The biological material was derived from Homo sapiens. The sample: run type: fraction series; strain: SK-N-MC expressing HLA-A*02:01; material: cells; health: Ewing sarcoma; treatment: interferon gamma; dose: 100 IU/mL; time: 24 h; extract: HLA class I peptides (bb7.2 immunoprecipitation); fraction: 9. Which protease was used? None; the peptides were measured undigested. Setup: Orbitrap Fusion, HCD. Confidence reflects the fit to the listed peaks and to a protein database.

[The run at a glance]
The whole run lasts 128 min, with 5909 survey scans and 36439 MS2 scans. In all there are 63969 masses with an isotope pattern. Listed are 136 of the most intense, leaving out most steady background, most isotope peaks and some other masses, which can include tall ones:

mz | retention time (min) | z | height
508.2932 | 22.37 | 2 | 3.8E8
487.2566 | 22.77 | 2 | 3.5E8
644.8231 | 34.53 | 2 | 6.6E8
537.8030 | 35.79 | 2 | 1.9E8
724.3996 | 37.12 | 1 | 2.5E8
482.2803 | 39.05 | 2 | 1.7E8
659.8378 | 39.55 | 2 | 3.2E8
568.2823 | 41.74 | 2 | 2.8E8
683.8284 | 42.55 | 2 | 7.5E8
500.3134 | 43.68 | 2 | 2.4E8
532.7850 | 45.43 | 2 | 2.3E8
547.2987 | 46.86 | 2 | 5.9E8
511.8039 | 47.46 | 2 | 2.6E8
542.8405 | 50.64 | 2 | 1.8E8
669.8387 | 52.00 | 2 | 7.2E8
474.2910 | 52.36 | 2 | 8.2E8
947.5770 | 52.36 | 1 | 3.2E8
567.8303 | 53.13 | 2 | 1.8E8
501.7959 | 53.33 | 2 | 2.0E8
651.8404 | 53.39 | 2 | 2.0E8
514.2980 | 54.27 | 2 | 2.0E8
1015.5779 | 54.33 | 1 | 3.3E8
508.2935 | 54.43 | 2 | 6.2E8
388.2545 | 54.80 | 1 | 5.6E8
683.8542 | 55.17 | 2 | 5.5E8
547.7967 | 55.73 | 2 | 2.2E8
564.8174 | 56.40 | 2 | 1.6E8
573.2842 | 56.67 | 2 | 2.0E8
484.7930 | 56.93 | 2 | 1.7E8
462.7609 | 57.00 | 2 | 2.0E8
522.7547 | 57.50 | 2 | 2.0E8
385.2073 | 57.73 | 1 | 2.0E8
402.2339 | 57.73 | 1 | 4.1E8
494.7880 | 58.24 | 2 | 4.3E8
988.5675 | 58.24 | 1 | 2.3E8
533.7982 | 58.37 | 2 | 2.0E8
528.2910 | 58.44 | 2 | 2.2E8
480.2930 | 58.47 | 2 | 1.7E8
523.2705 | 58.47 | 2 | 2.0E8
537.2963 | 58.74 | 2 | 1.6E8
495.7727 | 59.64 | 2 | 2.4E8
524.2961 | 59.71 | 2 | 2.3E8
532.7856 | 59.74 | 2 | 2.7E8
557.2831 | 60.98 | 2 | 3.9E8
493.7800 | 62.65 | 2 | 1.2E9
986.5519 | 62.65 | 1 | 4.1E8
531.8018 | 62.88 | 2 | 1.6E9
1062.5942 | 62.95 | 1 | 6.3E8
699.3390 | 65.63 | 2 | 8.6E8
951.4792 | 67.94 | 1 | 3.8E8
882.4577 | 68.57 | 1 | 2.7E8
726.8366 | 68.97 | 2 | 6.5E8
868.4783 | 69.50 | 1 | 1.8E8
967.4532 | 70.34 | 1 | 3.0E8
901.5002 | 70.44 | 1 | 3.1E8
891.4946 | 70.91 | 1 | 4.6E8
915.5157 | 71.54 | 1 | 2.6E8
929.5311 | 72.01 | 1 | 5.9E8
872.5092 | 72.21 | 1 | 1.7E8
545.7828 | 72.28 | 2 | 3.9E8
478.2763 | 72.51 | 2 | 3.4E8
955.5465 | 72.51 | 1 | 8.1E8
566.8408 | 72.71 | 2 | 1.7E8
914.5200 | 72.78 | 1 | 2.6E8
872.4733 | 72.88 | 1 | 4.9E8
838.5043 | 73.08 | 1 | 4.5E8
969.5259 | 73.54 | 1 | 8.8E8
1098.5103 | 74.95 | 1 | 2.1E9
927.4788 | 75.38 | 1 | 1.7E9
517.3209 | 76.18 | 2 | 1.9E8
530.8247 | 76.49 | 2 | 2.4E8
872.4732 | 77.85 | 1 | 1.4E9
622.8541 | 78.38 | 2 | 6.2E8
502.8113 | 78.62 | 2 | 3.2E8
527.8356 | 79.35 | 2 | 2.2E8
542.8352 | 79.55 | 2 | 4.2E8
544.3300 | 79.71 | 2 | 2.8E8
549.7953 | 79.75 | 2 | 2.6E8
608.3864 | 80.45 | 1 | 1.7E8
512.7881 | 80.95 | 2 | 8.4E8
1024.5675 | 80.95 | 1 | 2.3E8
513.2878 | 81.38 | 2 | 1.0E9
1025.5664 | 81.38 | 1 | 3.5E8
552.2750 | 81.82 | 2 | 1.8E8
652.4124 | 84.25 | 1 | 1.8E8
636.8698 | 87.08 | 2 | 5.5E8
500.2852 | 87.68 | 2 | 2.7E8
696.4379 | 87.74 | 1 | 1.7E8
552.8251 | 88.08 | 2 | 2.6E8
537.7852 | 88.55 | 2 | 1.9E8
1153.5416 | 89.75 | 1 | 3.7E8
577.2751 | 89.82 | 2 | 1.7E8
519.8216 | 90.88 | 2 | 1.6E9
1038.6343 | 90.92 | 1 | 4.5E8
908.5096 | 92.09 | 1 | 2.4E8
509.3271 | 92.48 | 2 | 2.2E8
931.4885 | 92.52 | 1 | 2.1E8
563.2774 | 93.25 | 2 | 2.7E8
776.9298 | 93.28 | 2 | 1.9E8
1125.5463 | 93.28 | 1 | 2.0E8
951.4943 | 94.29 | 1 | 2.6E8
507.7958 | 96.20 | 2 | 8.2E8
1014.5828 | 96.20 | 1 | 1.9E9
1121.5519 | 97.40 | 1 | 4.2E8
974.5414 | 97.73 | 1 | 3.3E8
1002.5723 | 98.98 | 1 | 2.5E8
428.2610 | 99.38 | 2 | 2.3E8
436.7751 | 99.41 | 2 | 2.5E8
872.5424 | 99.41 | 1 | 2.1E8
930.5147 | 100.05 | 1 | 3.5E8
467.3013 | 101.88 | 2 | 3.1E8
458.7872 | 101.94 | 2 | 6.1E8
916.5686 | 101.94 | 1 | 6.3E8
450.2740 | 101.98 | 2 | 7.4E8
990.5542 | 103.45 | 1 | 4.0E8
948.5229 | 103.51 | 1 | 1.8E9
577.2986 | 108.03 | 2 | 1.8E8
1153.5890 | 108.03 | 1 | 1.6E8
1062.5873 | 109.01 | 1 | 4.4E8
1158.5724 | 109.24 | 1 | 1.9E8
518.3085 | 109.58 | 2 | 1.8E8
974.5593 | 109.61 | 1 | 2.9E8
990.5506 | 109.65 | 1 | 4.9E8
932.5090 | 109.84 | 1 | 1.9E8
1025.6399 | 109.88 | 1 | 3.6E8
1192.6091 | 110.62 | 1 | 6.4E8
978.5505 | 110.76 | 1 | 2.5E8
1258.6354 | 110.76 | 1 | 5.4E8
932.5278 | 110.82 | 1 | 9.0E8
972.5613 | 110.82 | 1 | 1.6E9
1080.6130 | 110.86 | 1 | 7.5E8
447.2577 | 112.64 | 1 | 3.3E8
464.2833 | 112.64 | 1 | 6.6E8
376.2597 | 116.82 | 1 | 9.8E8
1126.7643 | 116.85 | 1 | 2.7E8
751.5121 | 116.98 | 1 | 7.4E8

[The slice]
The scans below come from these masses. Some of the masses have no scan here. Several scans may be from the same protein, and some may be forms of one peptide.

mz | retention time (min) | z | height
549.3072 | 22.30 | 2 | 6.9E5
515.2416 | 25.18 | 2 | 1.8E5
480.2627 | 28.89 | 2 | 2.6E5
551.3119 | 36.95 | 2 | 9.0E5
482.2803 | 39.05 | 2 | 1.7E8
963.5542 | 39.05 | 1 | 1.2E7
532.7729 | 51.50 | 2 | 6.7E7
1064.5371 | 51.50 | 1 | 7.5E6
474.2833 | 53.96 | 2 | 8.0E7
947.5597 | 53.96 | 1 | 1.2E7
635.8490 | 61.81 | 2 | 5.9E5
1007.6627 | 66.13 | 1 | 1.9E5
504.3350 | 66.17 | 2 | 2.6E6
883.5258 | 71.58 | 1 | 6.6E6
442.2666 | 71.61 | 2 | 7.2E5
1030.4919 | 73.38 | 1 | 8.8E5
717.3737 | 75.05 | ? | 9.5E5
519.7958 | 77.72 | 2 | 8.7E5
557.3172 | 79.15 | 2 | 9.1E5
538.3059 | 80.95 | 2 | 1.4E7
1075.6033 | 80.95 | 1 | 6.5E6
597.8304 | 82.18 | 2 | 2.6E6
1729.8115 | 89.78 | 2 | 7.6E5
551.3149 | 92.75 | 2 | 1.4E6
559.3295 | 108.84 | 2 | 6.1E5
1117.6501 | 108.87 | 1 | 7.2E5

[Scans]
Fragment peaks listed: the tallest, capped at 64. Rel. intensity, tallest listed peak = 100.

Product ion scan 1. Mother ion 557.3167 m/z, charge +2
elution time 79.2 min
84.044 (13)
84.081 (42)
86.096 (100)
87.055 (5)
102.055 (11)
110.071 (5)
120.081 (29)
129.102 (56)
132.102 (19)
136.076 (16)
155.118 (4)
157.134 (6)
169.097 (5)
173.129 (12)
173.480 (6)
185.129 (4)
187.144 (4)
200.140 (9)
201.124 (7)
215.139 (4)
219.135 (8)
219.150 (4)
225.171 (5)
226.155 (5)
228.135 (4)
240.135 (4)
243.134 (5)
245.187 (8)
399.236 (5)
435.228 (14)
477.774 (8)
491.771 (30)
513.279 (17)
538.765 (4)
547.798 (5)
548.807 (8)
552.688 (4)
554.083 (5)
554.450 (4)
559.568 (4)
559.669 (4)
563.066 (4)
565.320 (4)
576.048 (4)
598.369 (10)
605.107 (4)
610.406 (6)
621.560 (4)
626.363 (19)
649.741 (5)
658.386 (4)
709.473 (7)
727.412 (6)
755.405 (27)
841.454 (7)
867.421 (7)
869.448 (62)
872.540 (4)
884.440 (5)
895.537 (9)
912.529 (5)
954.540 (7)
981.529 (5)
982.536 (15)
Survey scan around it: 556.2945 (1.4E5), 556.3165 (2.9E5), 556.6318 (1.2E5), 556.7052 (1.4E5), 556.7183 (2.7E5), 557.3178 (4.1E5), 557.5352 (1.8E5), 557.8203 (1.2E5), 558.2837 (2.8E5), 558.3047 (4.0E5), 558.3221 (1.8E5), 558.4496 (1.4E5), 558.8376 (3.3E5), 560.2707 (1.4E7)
Ranking:
#1 RLENLENLL - 99%
Fragment assignments: 84.044 -> E-H2O immonium | 86.096 -> L/I immonium | 87.055 -> N immonium | 102.055 -> E immonium | 132.102 -> y1+ | 200.140 -> internal NL-CO | 215.139 -> internal LE-CO | 228.135 -> internal NL | 243.134 -> internal LE | 245.187 -> y2+ | 399.236 -> b3+ | 435.228 -> b7++ | 491.771 -> b8++ | 513.279 -> b4+ | 548.807 -> precursor-NH3++ | 598.369 -> a5+ | 626.363 -> b5+ | 727.412 -> a6+ | 755.405 -> b6+ | 841.454 -> a7+ | 869.448 -> b7+ | 954.540 -> a8+ | 982.536 -> b8+

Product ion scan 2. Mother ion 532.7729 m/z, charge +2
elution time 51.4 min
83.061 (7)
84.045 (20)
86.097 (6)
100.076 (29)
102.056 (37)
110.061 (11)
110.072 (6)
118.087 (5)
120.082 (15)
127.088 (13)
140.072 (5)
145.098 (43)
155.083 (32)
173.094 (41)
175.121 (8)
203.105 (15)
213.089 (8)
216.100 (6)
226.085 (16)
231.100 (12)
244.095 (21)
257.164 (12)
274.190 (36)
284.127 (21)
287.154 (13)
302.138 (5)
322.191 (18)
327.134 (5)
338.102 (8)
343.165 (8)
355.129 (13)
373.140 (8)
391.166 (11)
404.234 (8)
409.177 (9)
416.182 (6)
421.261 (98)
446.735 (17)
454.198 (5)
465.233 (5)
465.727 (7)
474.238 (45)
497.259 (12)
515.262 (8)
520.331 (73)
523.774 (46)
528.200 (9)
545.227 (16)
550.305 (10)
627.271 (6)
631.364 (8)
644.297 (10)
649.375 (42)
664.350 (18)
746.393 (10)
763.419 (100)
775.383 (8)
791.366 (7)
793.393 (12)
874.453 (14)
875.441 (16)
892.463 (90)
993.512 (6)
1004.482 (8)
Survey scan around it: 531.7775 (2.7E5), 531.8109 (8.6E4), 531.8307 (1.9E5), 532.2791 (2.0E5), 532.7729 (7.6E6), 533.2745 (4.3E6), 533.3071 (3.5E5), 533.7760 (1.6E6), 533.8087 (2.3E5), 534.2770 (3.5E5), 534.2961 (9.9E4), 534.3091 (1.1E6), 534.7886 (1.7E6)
Ranking:
#1 ATENEVFRV - 99%
Fragment assignments: 84.045 -> E-H2O immonium | 100.076 -> y1-H2O+ | 102.056 -> E immonium | 118.087 -> y1+ | 120.082 -> F immonium | 145.098 -> a2+ | 155.083 -> b2-H2O+ | 173.094 -> b2+ | 203.105 -> internal TE-CO | 213.089 -> internal TE-H2O | 216.100 -> internal EN-CO | 226.085 -> internal EN-H2O | 231.100 -> internal TE | 244.095 -> internal EN | 257.164 -> y2-NH3+ | 274.190 -> y2+ | 284.127 -> b3-H2O+ | 302.138 -> b3+ | 343.165 -> internal NEV | 355.129 -> internal ENE-H2O | 373.140 -> internal ENE | 404.234 -> y3-NH3+ | 416.182 -> b4+ | 421.261 -> y3+ | 446.735 -> y7++ | 465.233 -> b8-H2O++ | 465.727 -> b8-NH3++ | 474.238 -> b8++ | 497.259 -> y8++ | 520.331 -> y4+ | 523.774 -> precursor-H2O++ | 528.200 -> b5-NH3+ | 545.227 -> b5+ | 627.271 -> b6-NH3+ | 631.364 -> y5-H2O+ | 644.297 -> b6+ | 649.375 -> y5+ | 746.393 -> y6-NH3+ | 763.419 -> y6+ | 791.366 -> b7+ | 874.453 -> y7-H2O+ | 875.441 -> y7-NH3+ | 892.463 -> y7+ | 993.512 -> y8+

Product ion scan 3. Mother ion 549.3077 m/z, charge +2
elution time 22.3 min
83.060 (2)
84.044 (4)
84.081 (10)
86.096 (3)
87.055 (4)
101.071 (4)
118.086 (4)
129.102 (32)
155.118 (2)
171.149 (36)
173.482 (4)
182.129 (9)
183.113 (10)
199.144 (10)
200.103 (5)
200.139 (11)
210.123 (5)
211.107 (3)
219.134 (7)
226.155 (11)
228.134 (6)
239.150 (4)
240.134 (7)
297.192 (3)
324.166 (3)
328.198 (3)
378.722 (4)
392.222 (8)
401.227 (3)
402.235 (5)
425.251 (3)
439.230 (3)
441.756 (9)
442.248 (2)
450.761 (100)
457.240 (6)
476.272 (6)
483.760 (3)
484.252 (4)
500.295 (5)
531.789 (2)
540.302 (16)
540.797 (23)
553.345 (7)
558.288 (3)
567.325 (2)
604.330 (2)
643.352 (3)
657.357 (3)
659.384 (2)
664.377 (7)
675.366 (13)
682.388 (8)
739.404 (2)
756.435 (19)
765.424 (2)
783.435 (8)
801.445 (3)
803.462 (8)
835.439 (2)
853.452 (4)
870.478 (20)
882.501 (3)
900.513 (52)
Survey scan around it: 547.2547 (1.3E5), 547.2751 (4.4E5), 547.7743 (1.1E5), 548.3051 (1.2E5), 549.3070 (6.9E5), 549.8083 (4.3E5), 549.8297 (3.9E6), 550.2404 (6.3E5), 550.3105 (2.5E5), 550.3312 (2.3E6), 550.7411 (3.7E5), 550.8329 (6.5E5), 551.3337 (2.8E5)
Ranking:
#1 QVNPERKNL - 99%
Fragment assignments: 84.044 -> E-H2O immonium | 84.081 -> K-NH3 immonium | 86.096 -> L/I immonium | 87.055 -> N immonium | 101.071 -> a1+ | 200.139 -> a2+ | 210.123 -> b2-H2O+ | 211.107 -> b2-NH3+ | 228.134 -> b2+ | 324.166 -> b3-H2O+ | 378.722 -> y6++ | 439.230 -> b4+ | 476.272 -> y8-H2O++ | 483.760 -> b8++ | 540.302 -> precursor-H2O++ | 540.797 -> precursor-NH3++ | 659.384 -> y5+ | 739.404 -> y6-NH3+ | 756.435 -> y6+ | 835.439 -> b7-NH3+ | 853.452 -> y7-NH3+ | 870.478 -> y7+

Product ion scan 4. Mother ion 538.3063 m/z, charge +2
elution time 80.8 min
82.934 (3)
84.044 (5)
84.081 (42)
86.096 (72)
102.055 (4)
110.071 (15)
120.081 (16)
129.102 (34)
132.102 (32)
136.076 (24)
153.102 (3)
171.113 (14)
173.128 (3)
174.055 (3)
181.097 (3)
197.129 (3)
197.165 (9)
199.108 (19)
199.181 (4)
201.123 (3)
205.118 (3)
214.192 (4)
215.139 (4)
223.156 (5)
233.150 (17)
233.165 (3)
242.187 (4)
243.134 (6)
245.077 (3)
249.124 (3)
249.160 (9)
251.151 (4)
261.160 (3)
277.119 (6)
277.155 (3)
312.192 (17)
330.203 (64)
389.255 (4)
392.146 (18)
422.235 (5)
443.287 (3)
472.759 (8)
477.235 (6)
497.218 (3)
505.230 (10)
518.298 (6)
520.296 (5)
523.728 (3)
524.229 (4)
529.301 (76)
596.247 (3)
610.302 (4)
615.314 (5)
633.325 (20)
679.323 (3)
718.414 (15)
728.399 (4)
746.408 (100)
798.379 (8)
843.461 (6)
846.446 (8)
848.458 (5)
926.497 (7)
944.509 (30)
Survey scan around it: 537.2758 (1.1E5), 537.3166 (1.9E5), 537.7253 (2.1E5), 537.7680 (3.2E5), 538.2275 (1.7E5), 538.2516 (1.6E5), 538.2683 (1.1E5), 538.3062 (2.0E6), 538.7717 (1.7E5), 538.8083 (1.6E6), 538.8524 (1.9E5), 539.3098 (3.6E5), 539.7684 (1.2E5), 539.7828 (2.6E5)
Ranking:
#1 KIFEDIPTL - 99%
Fragment assignments: 84.044 -> E-H2O immonium | 84.081 -> K-NH3 immonium | 86.096 -> L/I immonium | 102.055 -> E immonium | 120.081 -> F immonium | 132.102 -> y1+ | 171.113 -> internal PT-CO | 181.097 -> internal PT-H2O | 199.108 -> internal PT | 214.192 -> a2+ | 215.139 -> y2-H2O+ | 233.150 -> y2+ | 233.165 -> internal IF-CO | 242.187 -> b2+ | 245.077 -> internal ED | 249.124 -> internal FE-CO | 261.160 -> internal IF | 277.119 -> internal FE | 312.192 -> y3-H2O+ | 330.203 -> y3+ | 389.255 -> b3+ | 392.146 -> internal FED | 422.235 -> b7++ | 443.287 -> y4+ | 472.759 -> b8++ | 505.230 -> internal IFED | 518.298 -> b4+ | 529.301 -> precursor-H2O++ | 615.314 -> b5-H2O+ | 633.325 -> b5+ | 718.414 -> a6+ | 728.399 -> b6-H2O+ | 746.408 -> b6+ | 843.461 -> b7+ | 926.497 -> b8-H2O+ | 944.509 -> b8+

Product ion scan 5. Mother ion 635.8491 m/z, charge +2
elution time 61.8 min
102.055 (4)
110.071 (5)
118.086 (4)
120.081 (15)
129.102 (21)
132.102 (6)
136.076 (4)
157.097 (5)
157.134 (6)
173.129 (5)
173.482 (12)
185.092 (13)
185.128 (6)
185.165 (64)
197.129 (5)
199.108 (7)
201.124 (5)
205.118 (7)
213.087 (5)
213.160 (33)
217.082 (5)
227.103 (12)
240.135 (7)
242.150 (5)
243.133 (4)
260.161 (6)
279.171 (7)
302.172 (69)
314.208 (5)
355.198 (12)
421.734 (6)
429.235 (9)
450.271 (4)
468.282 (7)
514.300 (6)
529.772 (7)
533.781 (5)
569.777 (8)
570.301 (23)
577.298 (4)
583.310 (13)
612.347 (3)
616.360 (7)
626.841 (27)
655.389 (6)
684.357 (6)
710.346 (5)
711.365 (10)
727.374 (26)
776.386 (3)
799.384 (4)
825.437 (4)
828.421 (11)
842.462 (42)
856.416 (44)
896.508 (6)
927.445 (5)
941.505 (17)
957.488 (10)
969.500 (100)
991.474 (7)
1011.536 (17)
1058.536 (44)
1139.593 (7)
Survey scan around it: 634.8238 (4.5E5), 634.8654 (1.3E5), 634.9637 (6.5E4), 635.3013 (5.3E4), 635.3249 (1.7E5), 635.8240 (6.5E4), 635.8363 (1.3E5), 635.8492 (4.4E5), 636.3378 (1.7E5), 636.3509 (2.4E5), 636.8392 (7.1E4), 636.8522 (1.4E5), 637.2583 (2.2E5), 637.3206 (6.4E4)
Ranking:
#1 VITDPEKLDQI - 99%
Fragment assignments: 102.055 -> E immonium | 132.102 -> y1+ | 185.165 -> a2+ | 213.160 -> b2+ | 242.150 -> y2-H2O+ | 243.133 -> y2-NH3+ | 260.161 -> y2+ | 314.208 -> b3+ | 355.198 -> internal PEK | 421.734 -> y7++ | 429.235 -> b4+ | 468.282 -> internal PEKL | 529.772 -> y9++ | 570.301 -> b10++ | 583.310 -> internal PEKLD | 616.360 -> y5+ | 626.841 -> precursor-H2O++ | 711.365 -> internal PEKLDQ | 825.437 -> y7-NH3+ | 842.462 -> y7+ | 896.508 -> b8+ | 957.488 -> y8+ | 1011.536 -> b9+ | 1058.536 -> y9+ | 1139.593 -> b10+

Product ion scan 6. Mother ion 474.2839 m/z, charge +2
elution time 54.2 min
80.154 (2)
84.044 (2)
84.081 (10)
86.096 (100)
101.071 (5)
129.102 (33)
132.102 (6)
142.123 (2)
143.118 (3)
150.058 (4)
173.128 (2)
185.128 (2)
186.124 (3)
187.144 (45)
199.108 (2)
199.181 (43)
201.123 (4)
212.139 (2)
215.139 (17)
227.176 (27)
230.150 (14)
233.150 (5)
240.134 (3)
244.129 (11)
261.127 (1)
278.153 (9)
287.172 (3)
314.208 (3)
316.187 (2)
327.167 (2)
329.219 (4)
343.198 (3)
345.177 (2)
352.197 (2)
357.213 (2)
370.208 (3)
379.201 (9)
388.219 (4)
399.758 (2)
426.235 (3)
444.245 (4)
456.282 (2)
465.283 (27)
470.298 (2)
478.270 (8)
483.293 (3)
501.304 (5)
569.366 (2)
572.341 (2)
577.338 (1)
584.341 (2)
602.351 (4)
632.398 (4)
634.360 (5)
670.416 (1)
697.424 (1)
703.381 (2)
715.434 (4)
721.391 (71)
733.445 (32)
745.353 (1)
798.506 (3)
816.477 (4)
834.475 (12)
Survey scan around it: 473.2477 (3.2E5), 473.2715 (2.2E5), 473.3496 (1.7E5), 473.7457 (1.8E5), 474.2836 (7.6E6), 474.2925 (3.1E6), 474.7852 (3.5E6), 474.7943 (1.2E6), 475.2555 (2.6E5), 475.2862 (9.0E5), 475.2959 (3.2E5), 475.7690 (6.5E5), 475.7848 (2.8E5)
Ranking:
#1 ILSGVVTKM - 99%
Fragment assignments: 84.081 -> K-NH3 immonium | 86.096 -> L/I immonium | 150.058 -> y1+ | 173.128 -> internal LS-CO | 199.181 -> a2+ | 201.123 -> internal LS | 212.139 -> internal TK-H2O | 227.176 -> b2+ | 230.150 -> internal TK | 244.129 -> internal SGV | 261.127 -> y2-NH3+ | 278.153 -> y2+ | 314.208 -> b3+ | 329.219 -> internal VTK | 343.198 -> internal SGVV | 352.197 -> y7-H2O++ | 357.213 -> internal LSGV | 379.201 -> y3+ | 399.758 -> b8++ | 465.283 -> precursor-H2O++ | 470.298 -> b5+ | 478.270 -> y4+ | 569.366 -> b6+ | 577.338 -> y5+ | 634.360 -> y6+ | 670.416 -> b7+ | 703.381 -> y7-H2O+ | 721.391 -> y7+ | 798.506 -> b8+ | 834.475 -> y8+
Further peaks fit a co-eluting peptide: TLTGKTITL/2 at m/z 474.29, with 132.102 -> y1+ | 215.139 -> b2+ | 233.150 -> y2+ | 316.187 -> b3+ | 501.304 -> b5+ | 602.351 -> b6+ | 632.398 -> y6+ | 715.434 -> b7+ | 733.445 -> y7+

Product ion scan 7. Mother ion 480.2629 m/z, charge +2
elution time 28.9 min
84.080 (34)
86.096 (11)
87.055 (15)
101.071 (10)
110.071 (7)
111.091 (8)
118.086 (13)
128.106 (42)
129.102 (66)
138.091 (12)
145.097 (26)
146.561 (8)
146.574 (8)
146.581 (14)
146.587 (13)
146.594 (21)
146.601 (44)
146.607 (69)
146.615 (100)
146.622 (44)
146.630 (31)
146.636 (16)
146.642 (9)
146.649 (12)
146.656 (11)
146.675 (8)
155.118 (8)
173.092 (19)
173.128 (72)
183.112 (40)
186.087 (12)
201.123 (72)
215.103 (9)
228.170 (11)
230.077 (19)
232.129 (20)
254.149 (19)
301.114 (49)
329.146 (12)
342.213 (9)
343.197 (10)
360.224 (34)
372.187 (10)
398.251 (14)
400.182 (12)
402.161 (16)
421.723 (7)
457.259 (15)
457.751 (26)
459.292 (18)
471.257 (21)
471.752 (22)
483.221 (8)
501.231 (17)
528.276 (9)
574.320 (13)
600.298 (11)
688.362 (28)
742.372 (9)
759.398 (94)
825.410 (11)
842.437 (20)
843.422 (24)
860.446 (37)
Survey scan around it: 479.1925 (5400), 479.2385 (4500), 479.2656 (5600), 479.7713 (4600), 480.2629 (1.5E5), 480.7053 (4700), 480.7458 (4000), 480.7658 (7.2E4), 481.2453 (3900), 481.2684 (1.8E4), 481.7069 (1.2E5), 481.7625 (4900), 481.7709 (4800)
Ranking:
#1 VTANDVKNV - 99%
Fragment assignments: 84.080 -> K-NH3 immonium | 87.055 -> N immonium | 118.086 -> y1+ | 145.097 -> internal TA-CO | 173.092 -> internal TA | 173.128 -> a2+ | 183.112 -> b2-H2O+ | 186.087 -> internal AN | 201.123 -> b2+ | 215.103 -> y2-NH3+ | 228.170 -> internal VK | 230.077 -> internal ND | 232.129 -> y2+ | 254.149 -> b3-H2O+ | 301.114 -> internal AND | 329.146 -> internal NDV | 342.213 -> y3-H2O+ | 343.197 -> y3-NH3+ | 360.224 -> y3+ | 400.182 -> internal ANDV | 402.161 -> internal TAND | 421.723 -> b8++ | 459.292 -> y4+ | 471.257 -> precursor-H2O++ | 471.752 -> precursor-NH3++ | 483.221 -> b5-H2O+ | 501.231 -> b5+ | 574.320 -> y5+ | 600.298 -> b6+ | 688.362 -> y6+ | 742.372 -> y7-NH3+ | 759.398 -> y7+ | 825.410 -> b8-NH3+ | 842.437 -> b8+ | 843.422 -> y8-NH3+ | 860.446 -> y8+

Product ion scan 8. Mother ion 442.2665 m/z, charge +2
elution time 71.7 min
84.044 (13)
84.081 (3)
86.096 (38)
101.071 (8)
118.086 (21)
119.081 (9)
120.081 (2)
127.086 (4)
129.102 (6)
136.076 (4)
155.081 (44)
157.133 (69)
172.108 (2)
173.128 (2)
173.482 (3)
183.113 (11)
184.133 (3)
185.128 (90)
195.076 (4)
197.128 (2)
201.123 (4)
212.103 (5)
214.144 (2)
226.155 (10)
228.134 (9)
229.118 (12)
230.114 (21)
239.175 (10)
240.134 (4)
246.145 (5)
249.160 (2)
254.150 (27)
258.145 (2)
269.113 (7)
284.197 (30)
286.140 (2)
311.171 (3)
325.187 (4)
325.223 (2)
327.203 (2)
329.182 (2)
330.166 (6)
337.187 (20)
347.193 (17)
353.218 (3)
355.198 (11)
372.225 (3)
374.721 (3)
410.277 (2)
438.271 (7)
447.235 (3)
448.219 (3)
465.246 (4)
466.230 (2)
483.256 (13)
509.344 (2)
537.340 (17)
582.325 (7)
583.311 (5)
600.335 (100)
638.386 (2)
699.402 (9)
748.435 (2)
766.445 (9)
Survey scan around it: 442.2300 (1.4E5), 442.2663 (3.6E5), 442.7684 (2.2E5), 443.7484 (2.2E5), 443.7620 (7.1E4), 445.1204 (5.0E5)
Ranking:
#1 ALVPGVTQV - 99%
Fragment assignments: 84.044 -> Q-NH3 immonium | 86.096 -> L/I immonium | 101.071 -> Q immonium | 118.086 -> y1+ | 127.086 -> internal PG-CO | 155.081 -> internal PG | 157.133 -> a2+ | 173.128 -> internal VT-CO | 183.113 -> internal VT-H2O | 185.128 -> b2+ | 197.128 -> internal VP | 201.123 -> internal VT | 212.103 -> internal TQ-H2O | 228.134 -> y2-H2O+ | 229.118 -> y2-NH3+ | 230.114 -> internal TQ | 240.134 -> internal GVT-H2O | 246.145 -> y2+ | 254.150 -> internal VPG | 258.145 -> internal GVT | 284.197 -> b3+ | 329.182 -> y3-H2O+ | 330.166 -> y3-NH3+ | 347.193 -> y3+ | 353.218 -> internal VPGV | 355.198 -> internal PGVT | 410.277 -> a5+ | 438.271 -> b5+ | 483.256 -> internal PGVTQ | 509.344 -> a6+ | 537.340 -> b6+ | 582.325 -> y6-H2O+ | 583.311 -> y6-NH3+ | 600.335 -> y6+ | 638.386 -> b7+ | 699.402 -> y7+ | 748.435 -> b8-H2O+ | 766.445 -> b8+

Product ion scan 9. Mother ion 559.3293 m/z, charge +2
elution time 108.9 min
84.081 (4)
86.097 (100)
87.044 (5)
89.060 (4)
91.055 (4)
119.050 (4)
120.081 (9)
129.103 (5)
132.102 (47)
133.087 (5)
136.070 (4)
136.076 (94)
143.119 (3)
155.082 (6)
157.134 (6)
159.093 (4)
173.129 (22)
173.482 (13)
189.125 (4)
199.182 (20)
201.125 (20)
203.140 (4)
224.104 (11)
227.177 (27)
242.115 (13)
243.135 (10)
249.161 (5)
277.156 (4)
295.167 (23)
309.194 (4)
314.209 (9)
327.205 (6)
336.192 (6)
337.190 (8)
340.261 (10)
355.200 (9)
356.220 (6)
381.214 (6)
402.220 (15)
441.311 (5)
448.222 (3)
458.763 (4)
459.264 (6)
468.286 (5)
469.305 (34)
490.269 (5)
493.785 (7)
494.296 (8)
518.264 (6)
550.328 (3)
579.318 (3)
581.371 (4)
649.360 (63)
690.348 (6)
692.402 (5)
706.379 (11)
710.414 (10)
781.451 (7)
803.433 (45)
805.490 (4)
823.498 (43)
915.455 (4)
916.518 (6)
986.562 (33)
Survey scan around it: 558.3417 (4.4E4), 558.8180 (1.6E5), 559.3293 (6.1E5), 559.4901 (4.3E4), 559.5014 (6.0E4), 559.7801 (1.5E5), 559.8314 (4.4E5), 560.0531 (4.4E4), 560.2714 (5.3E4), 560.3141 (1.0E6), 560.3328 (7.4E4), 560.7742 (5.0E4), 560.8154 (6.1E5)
Ranking:
#1 LLLEPGSLYI - 99%
Fragment assignments: 86.097 -> L/I immonium | 132.102 -> y1+ | 136.076 -> Y immonium | 155.082 -> internal PG | 173.129 -> internal SL-CO | 199.182 -> a2+ | 201.125 -> internal SL | 224.104 -> internal PGS-H2O | 227.177 -> b2+ | 242.115 -> internal PGS | 243.135 -> internal LE | 277.156 -> y2-H2O+ | 295.167 -> y2+ | 340.261 -> b3+ | 355.200 -> internal PGSL | 356.220 -> internal LLE | 441.311 -> a4+ | 469.305 -> b4+ | 518.264 -> internal PGSLY | 550.328 -> precursor-H2O++ | 649.360 -> y6+ | 692.402 -> b7-H2O+ | 710.414 -> b7+ | 805.490 -> b8-H2O+ | 823.498 -> b8+ | 986.562 -> b9+

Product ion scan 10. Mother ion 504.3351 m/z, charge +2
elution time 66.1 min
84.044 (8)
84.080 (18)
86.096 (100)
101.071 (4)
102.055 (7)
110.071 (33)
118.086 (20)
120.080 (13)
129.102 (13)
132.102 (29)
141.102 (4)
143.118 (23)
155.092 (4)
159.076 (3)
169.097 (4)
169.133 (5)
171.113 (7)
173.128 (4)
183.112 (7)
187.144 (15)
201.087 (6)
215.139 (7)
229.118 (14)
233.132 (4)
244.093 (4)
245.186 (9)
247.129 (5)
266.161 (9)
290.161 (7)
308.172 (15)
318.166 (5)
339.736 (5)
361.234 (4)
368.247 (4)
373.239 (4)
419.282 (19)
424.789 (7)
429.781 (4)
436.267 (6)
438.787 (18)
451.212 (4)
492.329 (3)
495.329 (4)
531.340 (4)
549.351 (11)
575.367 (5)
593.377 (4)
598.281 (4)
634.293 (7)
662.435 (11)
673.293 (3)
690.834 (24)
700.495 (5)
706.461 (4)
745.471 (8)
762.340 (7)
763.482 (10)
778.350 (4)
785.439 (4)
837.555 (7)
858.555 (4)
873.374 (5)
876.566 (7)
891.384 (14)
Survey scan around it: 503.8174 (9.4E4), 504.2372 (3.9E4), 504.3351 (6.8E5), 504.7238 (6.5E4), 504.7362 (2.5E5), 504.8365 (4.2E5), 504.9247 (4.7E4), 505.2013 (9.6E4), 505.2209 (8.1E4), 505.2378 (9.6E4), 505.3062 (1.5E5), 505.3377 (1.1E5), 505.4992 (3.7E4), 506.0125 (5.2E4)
Ranking:
#1 AVHKLLTLI - 99%
Fragment assignments: 84.080 -> K-NH3 immonium | 86.096 -> L/I immonium | 110.071 -> H immonium | 132.102 -> y1+ | 143.118 -> a2+ | 171.113 -> b2+ | 187.144 -> internal LT-CO | 215.139 -> internal LT | 245.186 -> y2+ | 266.161 -> internal HK | 290.161 -> b3-H2O+ | 308.172 -> b3+ | 373.239 -> b7-H2O++ | 419.282 -> y7++ | 429.781 -> b8-H2O++ | 436.267 -> b4+ | 438.787 -> b8++ | 492.329 -> internal HKLL | 495.329 -> precursor-H2O++ | 531.340 -> b5-H2O+ | 549.351 -> b5+ | 662.435 -> b6+ | 700.495 -> y6+ | 745.471 -> b7-H2O+ | 763.482 -> b7+ | 837.555 -> y7+ | 858.555 -> b8-H2O+ | 876.566 -> b8+

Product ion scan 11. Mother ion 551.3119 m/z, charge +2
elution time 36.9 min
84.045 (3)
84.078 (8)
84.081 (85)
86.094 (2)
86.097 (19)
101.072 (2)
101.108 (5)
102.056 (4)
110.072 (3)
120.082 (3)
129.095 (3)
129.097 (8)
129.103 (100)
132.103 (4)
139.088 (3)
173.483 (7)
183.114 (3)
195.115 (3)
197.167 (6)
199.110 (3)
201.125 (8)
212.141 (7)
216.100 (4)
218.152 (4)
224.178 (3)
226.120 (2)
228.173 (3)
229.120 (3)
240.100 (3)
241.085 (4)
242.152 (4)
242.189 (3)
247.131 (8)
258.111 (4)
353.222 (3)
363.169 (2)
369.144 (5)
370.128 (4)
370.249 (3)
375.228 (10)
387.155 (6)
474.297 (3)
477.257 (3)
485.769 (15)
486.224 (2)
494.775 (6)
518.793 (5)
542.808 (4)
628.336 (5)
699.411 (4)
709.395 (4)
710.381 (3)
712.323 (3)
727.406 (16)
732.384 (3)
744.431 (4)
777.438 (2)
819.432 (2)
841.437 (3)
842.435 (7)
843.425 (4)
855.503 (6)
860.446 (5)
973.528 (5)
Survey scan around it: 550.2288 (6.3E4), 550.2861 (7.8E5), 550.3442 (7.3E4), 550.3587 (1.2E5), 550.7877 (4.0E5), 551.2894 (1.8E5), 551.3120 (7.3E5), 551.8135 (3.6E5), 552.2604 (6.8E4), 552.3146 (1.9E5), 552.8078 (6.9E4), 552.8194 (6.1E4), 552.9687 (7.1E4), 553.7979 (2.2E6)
Ranking:
#1 KLQEEVKDL - 99%
Fragment assignments: 84.045 -> E-H2O immonium | 84.081 -> K-NH3 immonium | 86.097 -> L/I immonium | 101.072 -> Q immonium | 101.108 -> a1+ | 102.056 -> E immonium | 132.103 -> y1+ | 224.178 -> b2-H2O+ | 229.120 -> y2-H2O+ | 242.189 -> b2+ | 247.131 -> y2+ | 353.222 -> b3-NH3+ | 369.144 -> internal QEE-H2O | 370.249 -> b3+ | 375.228 -> y3+ | 387.155 -> internal QEE | 474.297 -> y4+ | 477.257 -> b8-NH3++ | 485.769 -> b8++ | 486.224 -> internal QEEV | 542.808 -> precursor-NH3++ | 628.336 -> b5+ | 699.411 -> a6+ | 709.395 -> b6-H2O+ | 710.381 -> b6-NH3+ | 727.406 -> b6+ | 732.384 -> y6+ | 842.435 -> y7-H2O+ | 843.425 -> y7-NH3+ | 855.503 -> b7+ | 860.446 -> y7+ | 973.528 -> y8+

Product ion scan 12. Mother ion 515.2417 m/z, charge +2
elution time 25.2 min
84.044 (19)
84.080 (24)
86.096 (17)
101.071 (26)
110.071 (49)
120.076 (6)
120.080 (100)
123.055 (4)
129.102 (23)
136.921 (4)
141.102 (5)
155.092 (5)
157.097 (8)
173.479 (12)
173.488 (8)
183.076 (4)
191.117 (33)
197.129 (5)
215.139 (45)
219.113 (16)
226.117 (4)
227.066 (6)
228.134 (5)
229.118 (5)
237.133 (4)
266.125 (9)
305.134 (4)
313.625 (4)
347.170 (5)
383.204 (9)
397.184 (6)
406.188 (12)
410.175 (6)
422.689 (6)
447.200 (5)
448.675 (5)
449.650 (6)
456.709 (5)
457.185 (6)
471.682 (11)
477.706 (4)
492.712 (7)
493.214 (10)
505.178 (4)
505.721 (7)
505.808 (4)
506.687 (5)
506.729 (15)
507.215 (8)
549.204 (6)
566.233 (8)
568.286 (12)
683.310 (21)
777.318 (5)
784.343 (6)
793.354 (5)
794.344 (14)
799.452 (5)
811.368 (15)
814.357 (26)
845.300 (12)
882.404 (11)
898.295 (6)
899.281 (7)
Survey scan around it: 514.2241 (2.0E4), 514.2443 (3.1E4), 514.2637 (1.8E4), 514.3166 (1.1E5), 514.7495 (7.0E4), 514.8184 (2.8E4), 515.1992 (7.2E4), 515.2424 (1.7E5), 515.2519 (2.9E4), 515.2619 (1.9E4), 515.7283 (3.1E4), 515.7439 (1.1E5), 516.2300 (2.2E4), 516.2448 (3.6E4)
Ranking:
#1 FAQDGQHQV - 99%
Fragment assignments: 84.044 -> Q-NH3 immonium | 101.071 -> Q immonium | 110.071 -> H immonium | 120.080 -> F immonium | 191.117 -> a2+ | 219.113 -> b2+ | 228.134 -> y2-H2O+ | 229.118 -> y2-NH3+ | 266.125 -> internal QH | 347.170 -> b3+ | 383.204 -> y3+ | 397.184 -> y7-H2O++ | 406.188 -> y7++ | 506.729 -> precursor-NH3++ | 568.286 -> y5+ | 683.310 -> y6+ | 784.343 -> b7+ | 793.354 -> y7-H2O+ | 794.344 -> y7-NH3+ | 811.368 -> y7+ | 882.404 -> y8+

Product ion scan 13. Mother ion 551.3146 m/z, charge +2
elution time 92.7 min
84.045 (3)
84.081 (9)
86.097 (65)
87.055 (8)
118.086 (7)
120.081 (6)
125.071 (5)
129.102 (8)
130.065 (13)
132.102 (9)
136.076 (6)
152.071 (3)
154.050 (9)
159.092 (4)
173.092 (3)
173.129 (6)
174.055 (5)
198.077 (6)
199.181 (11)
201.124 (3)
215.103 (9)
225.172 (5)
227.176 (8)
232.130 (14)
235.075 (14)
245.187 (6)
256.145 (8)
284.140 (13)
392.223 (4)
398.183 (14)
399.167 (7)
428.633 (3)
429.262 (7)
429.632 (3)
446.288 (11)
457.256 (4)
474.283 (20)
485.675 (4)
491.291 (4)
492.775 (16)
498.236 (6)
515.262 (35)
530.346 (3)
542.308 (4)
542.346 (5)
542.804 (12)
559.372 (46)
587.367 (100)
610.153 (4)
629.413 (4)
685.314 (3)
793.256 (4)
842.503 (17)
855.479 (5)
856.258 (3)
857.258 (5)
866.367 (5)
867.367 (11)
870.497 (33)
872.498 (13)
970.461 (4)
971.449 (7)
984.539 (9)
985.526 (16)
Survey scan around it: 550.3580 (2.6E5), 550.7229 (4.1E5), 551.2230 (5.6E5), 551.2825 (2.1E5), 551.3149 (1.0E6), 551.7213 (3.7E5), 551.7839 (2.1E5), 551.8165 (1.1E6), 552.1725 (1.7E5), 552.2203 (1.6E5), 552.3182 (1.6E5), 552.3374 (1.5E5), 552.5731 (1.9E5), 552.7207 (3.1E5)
Ranking:
#1 RIGFIPWNV - 99%
Fragment assignments: 86.097 -> L/I immonium | 87.055 -> N immonium | 118.086 -> y1+ | 120.081 -> F immonium | 159.092 -> W immonium | 215.103 -> y2-NH3+ | 232.130 -> y2+ | 256.145 -> internal PW-CO | 284.140 -> internal PW | 398.183 -> internal PWN | 446.288 -> a4+ | 457.256 -> b4-NH3+ | 474.283 -> b4+ | 492.775 -> b8++ | 498.236 -> y4-NH3+ | 515.262 -> y4+ | 542.308 -> precursor-H2O++ | 542.804 -> precursor-NH3++ | 559.372 -> a5+ | 587.367 -> b5+ | 842.503 -> a7+ | 870.497 -> b7+ | 984.539 -> b8+

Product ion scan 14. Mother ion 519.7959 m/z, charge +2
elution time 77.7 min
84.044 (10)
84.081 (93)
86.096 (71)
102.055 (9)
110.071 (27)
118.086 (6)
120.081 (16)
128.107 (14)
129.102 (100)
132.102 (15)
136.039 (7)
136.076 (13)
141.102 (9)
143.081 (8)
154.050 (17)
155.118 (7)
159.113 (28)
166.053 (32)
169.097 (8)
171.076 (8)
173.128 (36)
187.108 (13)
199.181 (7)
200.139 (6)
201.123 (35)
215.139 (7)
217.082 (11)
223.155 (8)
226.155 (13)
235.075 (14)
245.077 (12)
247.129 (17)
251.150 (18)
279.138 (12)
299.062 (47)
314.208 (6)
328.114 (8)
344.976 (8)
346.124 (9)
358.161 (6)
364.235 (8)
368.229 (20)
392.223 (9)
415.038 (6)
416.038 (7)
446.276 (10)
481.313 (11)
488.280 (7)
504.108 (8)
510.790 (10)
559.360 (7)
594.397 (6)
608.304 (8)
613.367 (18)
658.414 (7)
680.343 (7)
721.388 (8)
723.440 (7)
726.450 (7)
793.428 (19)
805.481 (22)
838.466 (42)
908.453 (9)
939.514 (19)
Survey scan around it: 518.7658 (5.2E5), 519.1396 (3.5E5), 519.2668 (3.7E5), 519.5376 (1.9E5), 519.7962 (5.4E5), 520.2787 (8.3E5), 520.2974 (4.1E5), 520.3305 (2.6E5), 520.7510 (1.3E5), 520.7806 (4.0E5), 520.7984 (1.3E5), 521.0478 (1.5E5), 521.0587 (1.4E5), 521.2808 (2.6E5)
Ranking:
#1 VTDEILHLV - 99%
Fragment assignments: 84.044 -> E-H2O immonium | 86.096 -> L/I immonium | 102.055 -> E immonium | 110.071 -> H immonium | 118.086 -> y1+ | 173.128 -> a2+ | 201.123 -> b2+ | 328.114 -> internal TDE-H2O | 346.124 -> internal TDE | 358.161 -> internal DEI | 364.235 -> internal ILH | 368.229 -> y3+ | 481.313 -> y4+ | 510.790 -> precursor-H2O++ | 594.397 -> y5+ | 723.440 -> y6+ | 838.466 -> y7+ | 939.514 -> y8+
Further peaks fit a co-eluting peptide: SM(+15.99)FGKLIDL/2 at m/z 520.28, with 132.102 -> y1+ | 235.075 -> b2+ | 247.129 -> y2+ | 658.414 -> y6+ | 680.343 -> b6+ | 793.428 -> b7+ | 805.481 -> y7+ | 908.453 -> b8+

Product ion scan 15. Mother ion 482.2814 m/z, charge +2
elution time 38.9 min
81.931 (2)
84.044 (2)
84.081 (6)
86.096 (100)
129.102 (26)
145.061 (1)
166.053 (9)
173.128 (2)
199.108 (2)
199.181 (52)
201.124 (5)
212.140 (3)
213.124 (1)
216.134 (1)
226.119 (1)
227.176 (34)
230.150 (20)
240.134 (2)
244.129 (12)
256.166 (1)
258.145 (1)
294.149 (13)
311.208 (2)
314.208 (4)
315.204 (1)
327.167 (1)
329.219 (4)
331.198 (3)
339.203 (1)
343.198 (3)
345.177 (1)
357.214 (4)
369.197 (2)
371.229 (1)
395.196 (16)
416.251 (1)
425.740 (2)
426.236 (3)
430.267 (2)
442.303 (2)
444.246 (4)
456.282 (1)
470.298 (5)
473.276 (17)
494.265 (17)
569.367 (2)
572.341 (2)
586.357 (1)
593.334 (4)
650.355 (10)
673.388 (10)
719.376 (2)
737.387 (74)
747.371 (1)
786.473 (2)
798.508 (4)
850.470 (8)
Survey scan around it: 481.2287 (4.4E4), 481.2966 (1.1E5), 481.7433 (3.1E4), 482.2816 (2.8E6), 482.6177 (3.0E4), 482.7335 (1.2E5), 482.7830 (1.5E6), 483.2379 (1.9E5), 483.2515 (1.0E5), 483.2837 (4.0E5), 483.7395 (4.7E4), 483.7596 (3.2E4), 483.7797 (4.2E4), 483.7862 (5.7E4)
Against scan 6, the neutral mass is about 16.00 Da heavier. Recurring here: scan 6's b2+, b3+, b5+, b6+ and b8+. Moved by the same mass: that scan's y1+ to 166.053, y2+ to 294.149, y3+ to 395.196, y4+ to 494.265, y5+ to 593.334.
Ranking:
#1 ILSGVVTKM(+15.99) - 99%
Fragment assignments: 84.081 -> K-NH3 immonium | 86.096 -> L/I immonium | 145.061 -> internal SG | 166.053 -> y1+ | 173.128 -> internal LS-CO | 199.181 -> a2+ | 201.124 -> internal LS | 226.119 -> internal SGV-H2O | 227.176 -> b2+ | 230.150 -> y2-CH4SO+ | 240.134 -> internal LSG-H2O | 244.129 -> internal SGV | 256.166 -> internal GVV | 258.145 -> internal LSG | 294.149 -> y2+ | 311.208 -> internal VTK-H2O | 314.208 -> b3+ | 329.219 -> internal VTK | 331.198 -> y3-CH4SO+ | 343.198 -> internal SGVV | 357.214 -> internal LSGV | 369.197 -> y7++ | 371.229 -> b4+ | 395.196 -> y3+ | 425.740 -> y8++ | 430.267 -> y4-CH4SO+ | 442.303 -> a5+ | 470.298 -> b5+ | 473.276 -> precursor-H2O++ | 494.265 -> y4+ | 569.367 -> b6+ | 586.357 -> y6-CH4SO+ | 593.334 -> y5+ | 650.355 -> y6+ | 673.388 -> y7-CH4SO+ | 719.376 -> y7-H2O+ | 737.387 -> y7+ | 786.473 -> y8-CH4SO+ | 798.508 -> b8+ | 850.470 -> y8+

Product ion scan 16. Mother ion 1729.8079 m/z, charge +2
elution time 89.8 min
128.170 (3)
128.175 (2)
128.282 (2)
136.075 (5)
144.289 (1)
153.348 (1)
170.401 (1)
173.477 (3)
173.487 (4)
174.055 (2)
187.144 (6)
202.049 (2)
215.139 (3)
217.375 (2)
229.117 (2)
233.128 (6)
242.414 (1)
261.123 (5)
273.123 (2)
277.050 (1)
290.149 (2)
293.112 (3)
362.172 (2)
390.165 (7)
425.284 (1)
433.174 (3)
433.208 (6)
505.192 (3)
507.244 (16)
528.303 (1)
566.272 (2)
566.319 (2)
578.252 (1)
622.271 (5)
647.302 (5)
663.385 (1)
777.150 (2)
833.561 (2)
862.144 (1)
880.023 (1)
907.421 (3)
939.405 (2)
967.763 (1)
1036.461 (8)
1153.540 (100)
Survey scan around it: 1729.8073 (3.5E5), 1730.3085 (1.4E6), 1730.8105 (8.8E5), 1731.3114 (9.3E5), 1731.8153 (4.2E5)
Ranking: no peptide assigned

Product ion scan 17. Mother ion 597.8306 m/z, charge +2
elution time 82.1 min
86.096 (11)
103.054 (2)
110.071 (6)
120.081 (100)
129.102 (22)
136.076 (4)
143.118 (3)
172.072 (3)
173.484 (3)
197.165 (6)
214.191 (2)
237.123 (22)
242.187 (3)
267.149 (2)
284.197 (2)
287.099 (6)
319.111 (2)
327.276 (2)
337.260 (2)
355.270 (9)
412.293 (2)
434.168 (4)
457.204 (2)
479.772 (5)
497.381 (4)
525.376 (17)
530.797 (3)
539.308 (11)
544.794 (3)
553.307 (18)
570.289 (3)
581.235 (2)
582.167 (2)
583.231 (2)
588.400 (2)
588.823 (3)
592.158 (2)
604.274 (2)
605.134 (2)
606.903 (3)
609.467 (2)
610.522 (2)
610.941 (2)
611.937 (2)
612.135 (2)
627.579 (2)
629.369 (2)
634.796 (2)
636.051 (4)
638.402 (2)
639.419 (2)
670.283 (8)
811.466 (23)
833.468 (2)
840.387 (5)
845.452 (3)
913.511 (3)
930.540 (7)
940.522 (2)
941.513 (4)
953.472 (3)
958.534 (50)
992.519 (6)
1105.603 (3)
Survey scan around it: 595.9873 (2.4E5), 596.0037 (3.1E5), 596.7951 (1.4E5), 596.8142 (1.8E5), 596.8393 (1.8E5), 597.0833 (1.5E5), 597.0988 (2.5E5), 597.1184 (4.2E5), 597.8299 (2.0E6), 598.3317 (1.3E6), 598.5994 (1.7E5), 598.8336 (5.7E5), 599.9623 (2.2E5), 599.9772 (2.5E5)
Ranking:
#1 KIIGINGDFFA - 99%
Fragment assignments: 86.096 -> L/I immonium | 120.081 -> F immonium | 172.072 -> internal NG | 214.191 -> a2+ | 237.123 -> y2+ | 242.187 -> b2+ | 284.197 -> internal IIG | 287.099 -> internal NGD | 327.276 -> a3+ | 337.260 -> b3-H2O+ | 355.270 -> b3+ | 412.293 -> b4+ | 434.168 -> internal NGDF | 479.772 -> b9++ | 497.381 -> a5+ | 525.376 -> b5+ | 544.794 -> b10-NH3++ | 553.307 -> b10++ | 588.823 -> precursor-H2O++ | 639.419 -> b6+ | 670.283 -> y6+ | 811.466 -> b8+ | 840.387 -> y8+ | 930.540 -> a9+ | 940.522 -> b9-H2O+ | 941.513 -> b9-NH3+ | 953.472 -> y9+ | 958.534 -> b9+ | 1105.603 -> b10+

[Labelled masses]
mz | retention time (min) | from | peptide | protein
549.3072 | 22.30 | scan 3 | QVNPERKNL | TCP1
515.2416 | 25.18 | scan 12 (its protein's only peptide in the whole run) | FAQDGQHQV | TEFM (rests on one peptide)
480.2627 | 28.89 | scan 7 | VTANDVKNV | MDH1
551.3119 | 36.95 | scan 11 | KLQEEVKDL | PAPOLA (or a close relative)
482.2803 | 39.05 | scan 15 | ILSGVVTKM(+15.99) | RPS11
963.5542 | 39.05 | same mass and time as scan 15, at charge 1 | ILSGVVTKM(+15.99) | RPS11
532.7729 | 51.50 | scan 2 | ATENEVFRV | IFI16
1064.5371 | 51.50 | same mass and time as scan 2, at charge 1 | ATENEVFRV | IFI16
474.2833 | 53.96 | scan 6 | ILSGVVTKM | RPS11
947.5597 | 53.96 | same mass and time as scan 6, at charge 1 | ILSGVVTKM | RPS11
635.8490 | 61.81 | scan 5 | VITDPEKLDQI | TCP1
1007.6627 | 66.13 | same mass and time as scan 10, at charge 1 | AVHKLLTLI | MSH6
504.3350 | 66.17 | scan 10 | AVHKLLTLI | MSH6
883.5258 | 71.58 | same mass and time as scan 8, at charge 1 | ALVPGVTQV | METTL17
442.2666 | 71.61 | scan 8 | ALVPGVTQV | METTL17
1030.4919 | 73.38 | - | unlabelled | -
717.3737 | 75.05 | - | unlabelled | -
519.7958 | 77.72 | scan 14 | VTDEILHLV | PAPOLA (or a close relative)
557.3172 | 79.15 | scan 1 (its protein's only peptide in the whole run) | RLENLENLL | ZNF398 (or a close relative) (rests on one peptide)
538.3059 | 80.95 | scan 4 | KIFEDIPTL | IFI16
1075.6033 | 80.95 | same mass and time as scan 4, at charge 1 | KIFEDIPTL | IFI16
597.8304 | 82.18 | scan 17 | KIIGINGDFFA | TCP1
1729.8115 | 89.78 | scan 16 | unlabelled | -
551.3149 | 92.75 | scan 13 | RIGFIPWNV | SCAF11
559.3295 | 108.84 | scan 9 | LLLEPGSLYI | ALKBH7
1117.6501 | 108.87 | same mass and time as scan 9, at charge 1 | LLLEPGSLYI | ALKBH7

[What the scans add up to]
- Scans 2 and 4: 2 peptides of Gamma-interferon-inducible protein 16 (IFI16, Q16666). These scans cover residues 67-75 and 605-613 of its 785 residues.
- Scans 3, 5 and 17: 3 peptides of T-complex protein 1 subunit alpha (TCP1, P17987). These scans cover residues 159-169, 253-263 and 475-483 of its 556 residues.
- Scans 11 and 14: 2 peptides of Poly(A) polymerase alpha (PAPOLA, P51003). These scans cover residues 138-146 and 206-214 of its 745 residues. Each could also come from a close relative.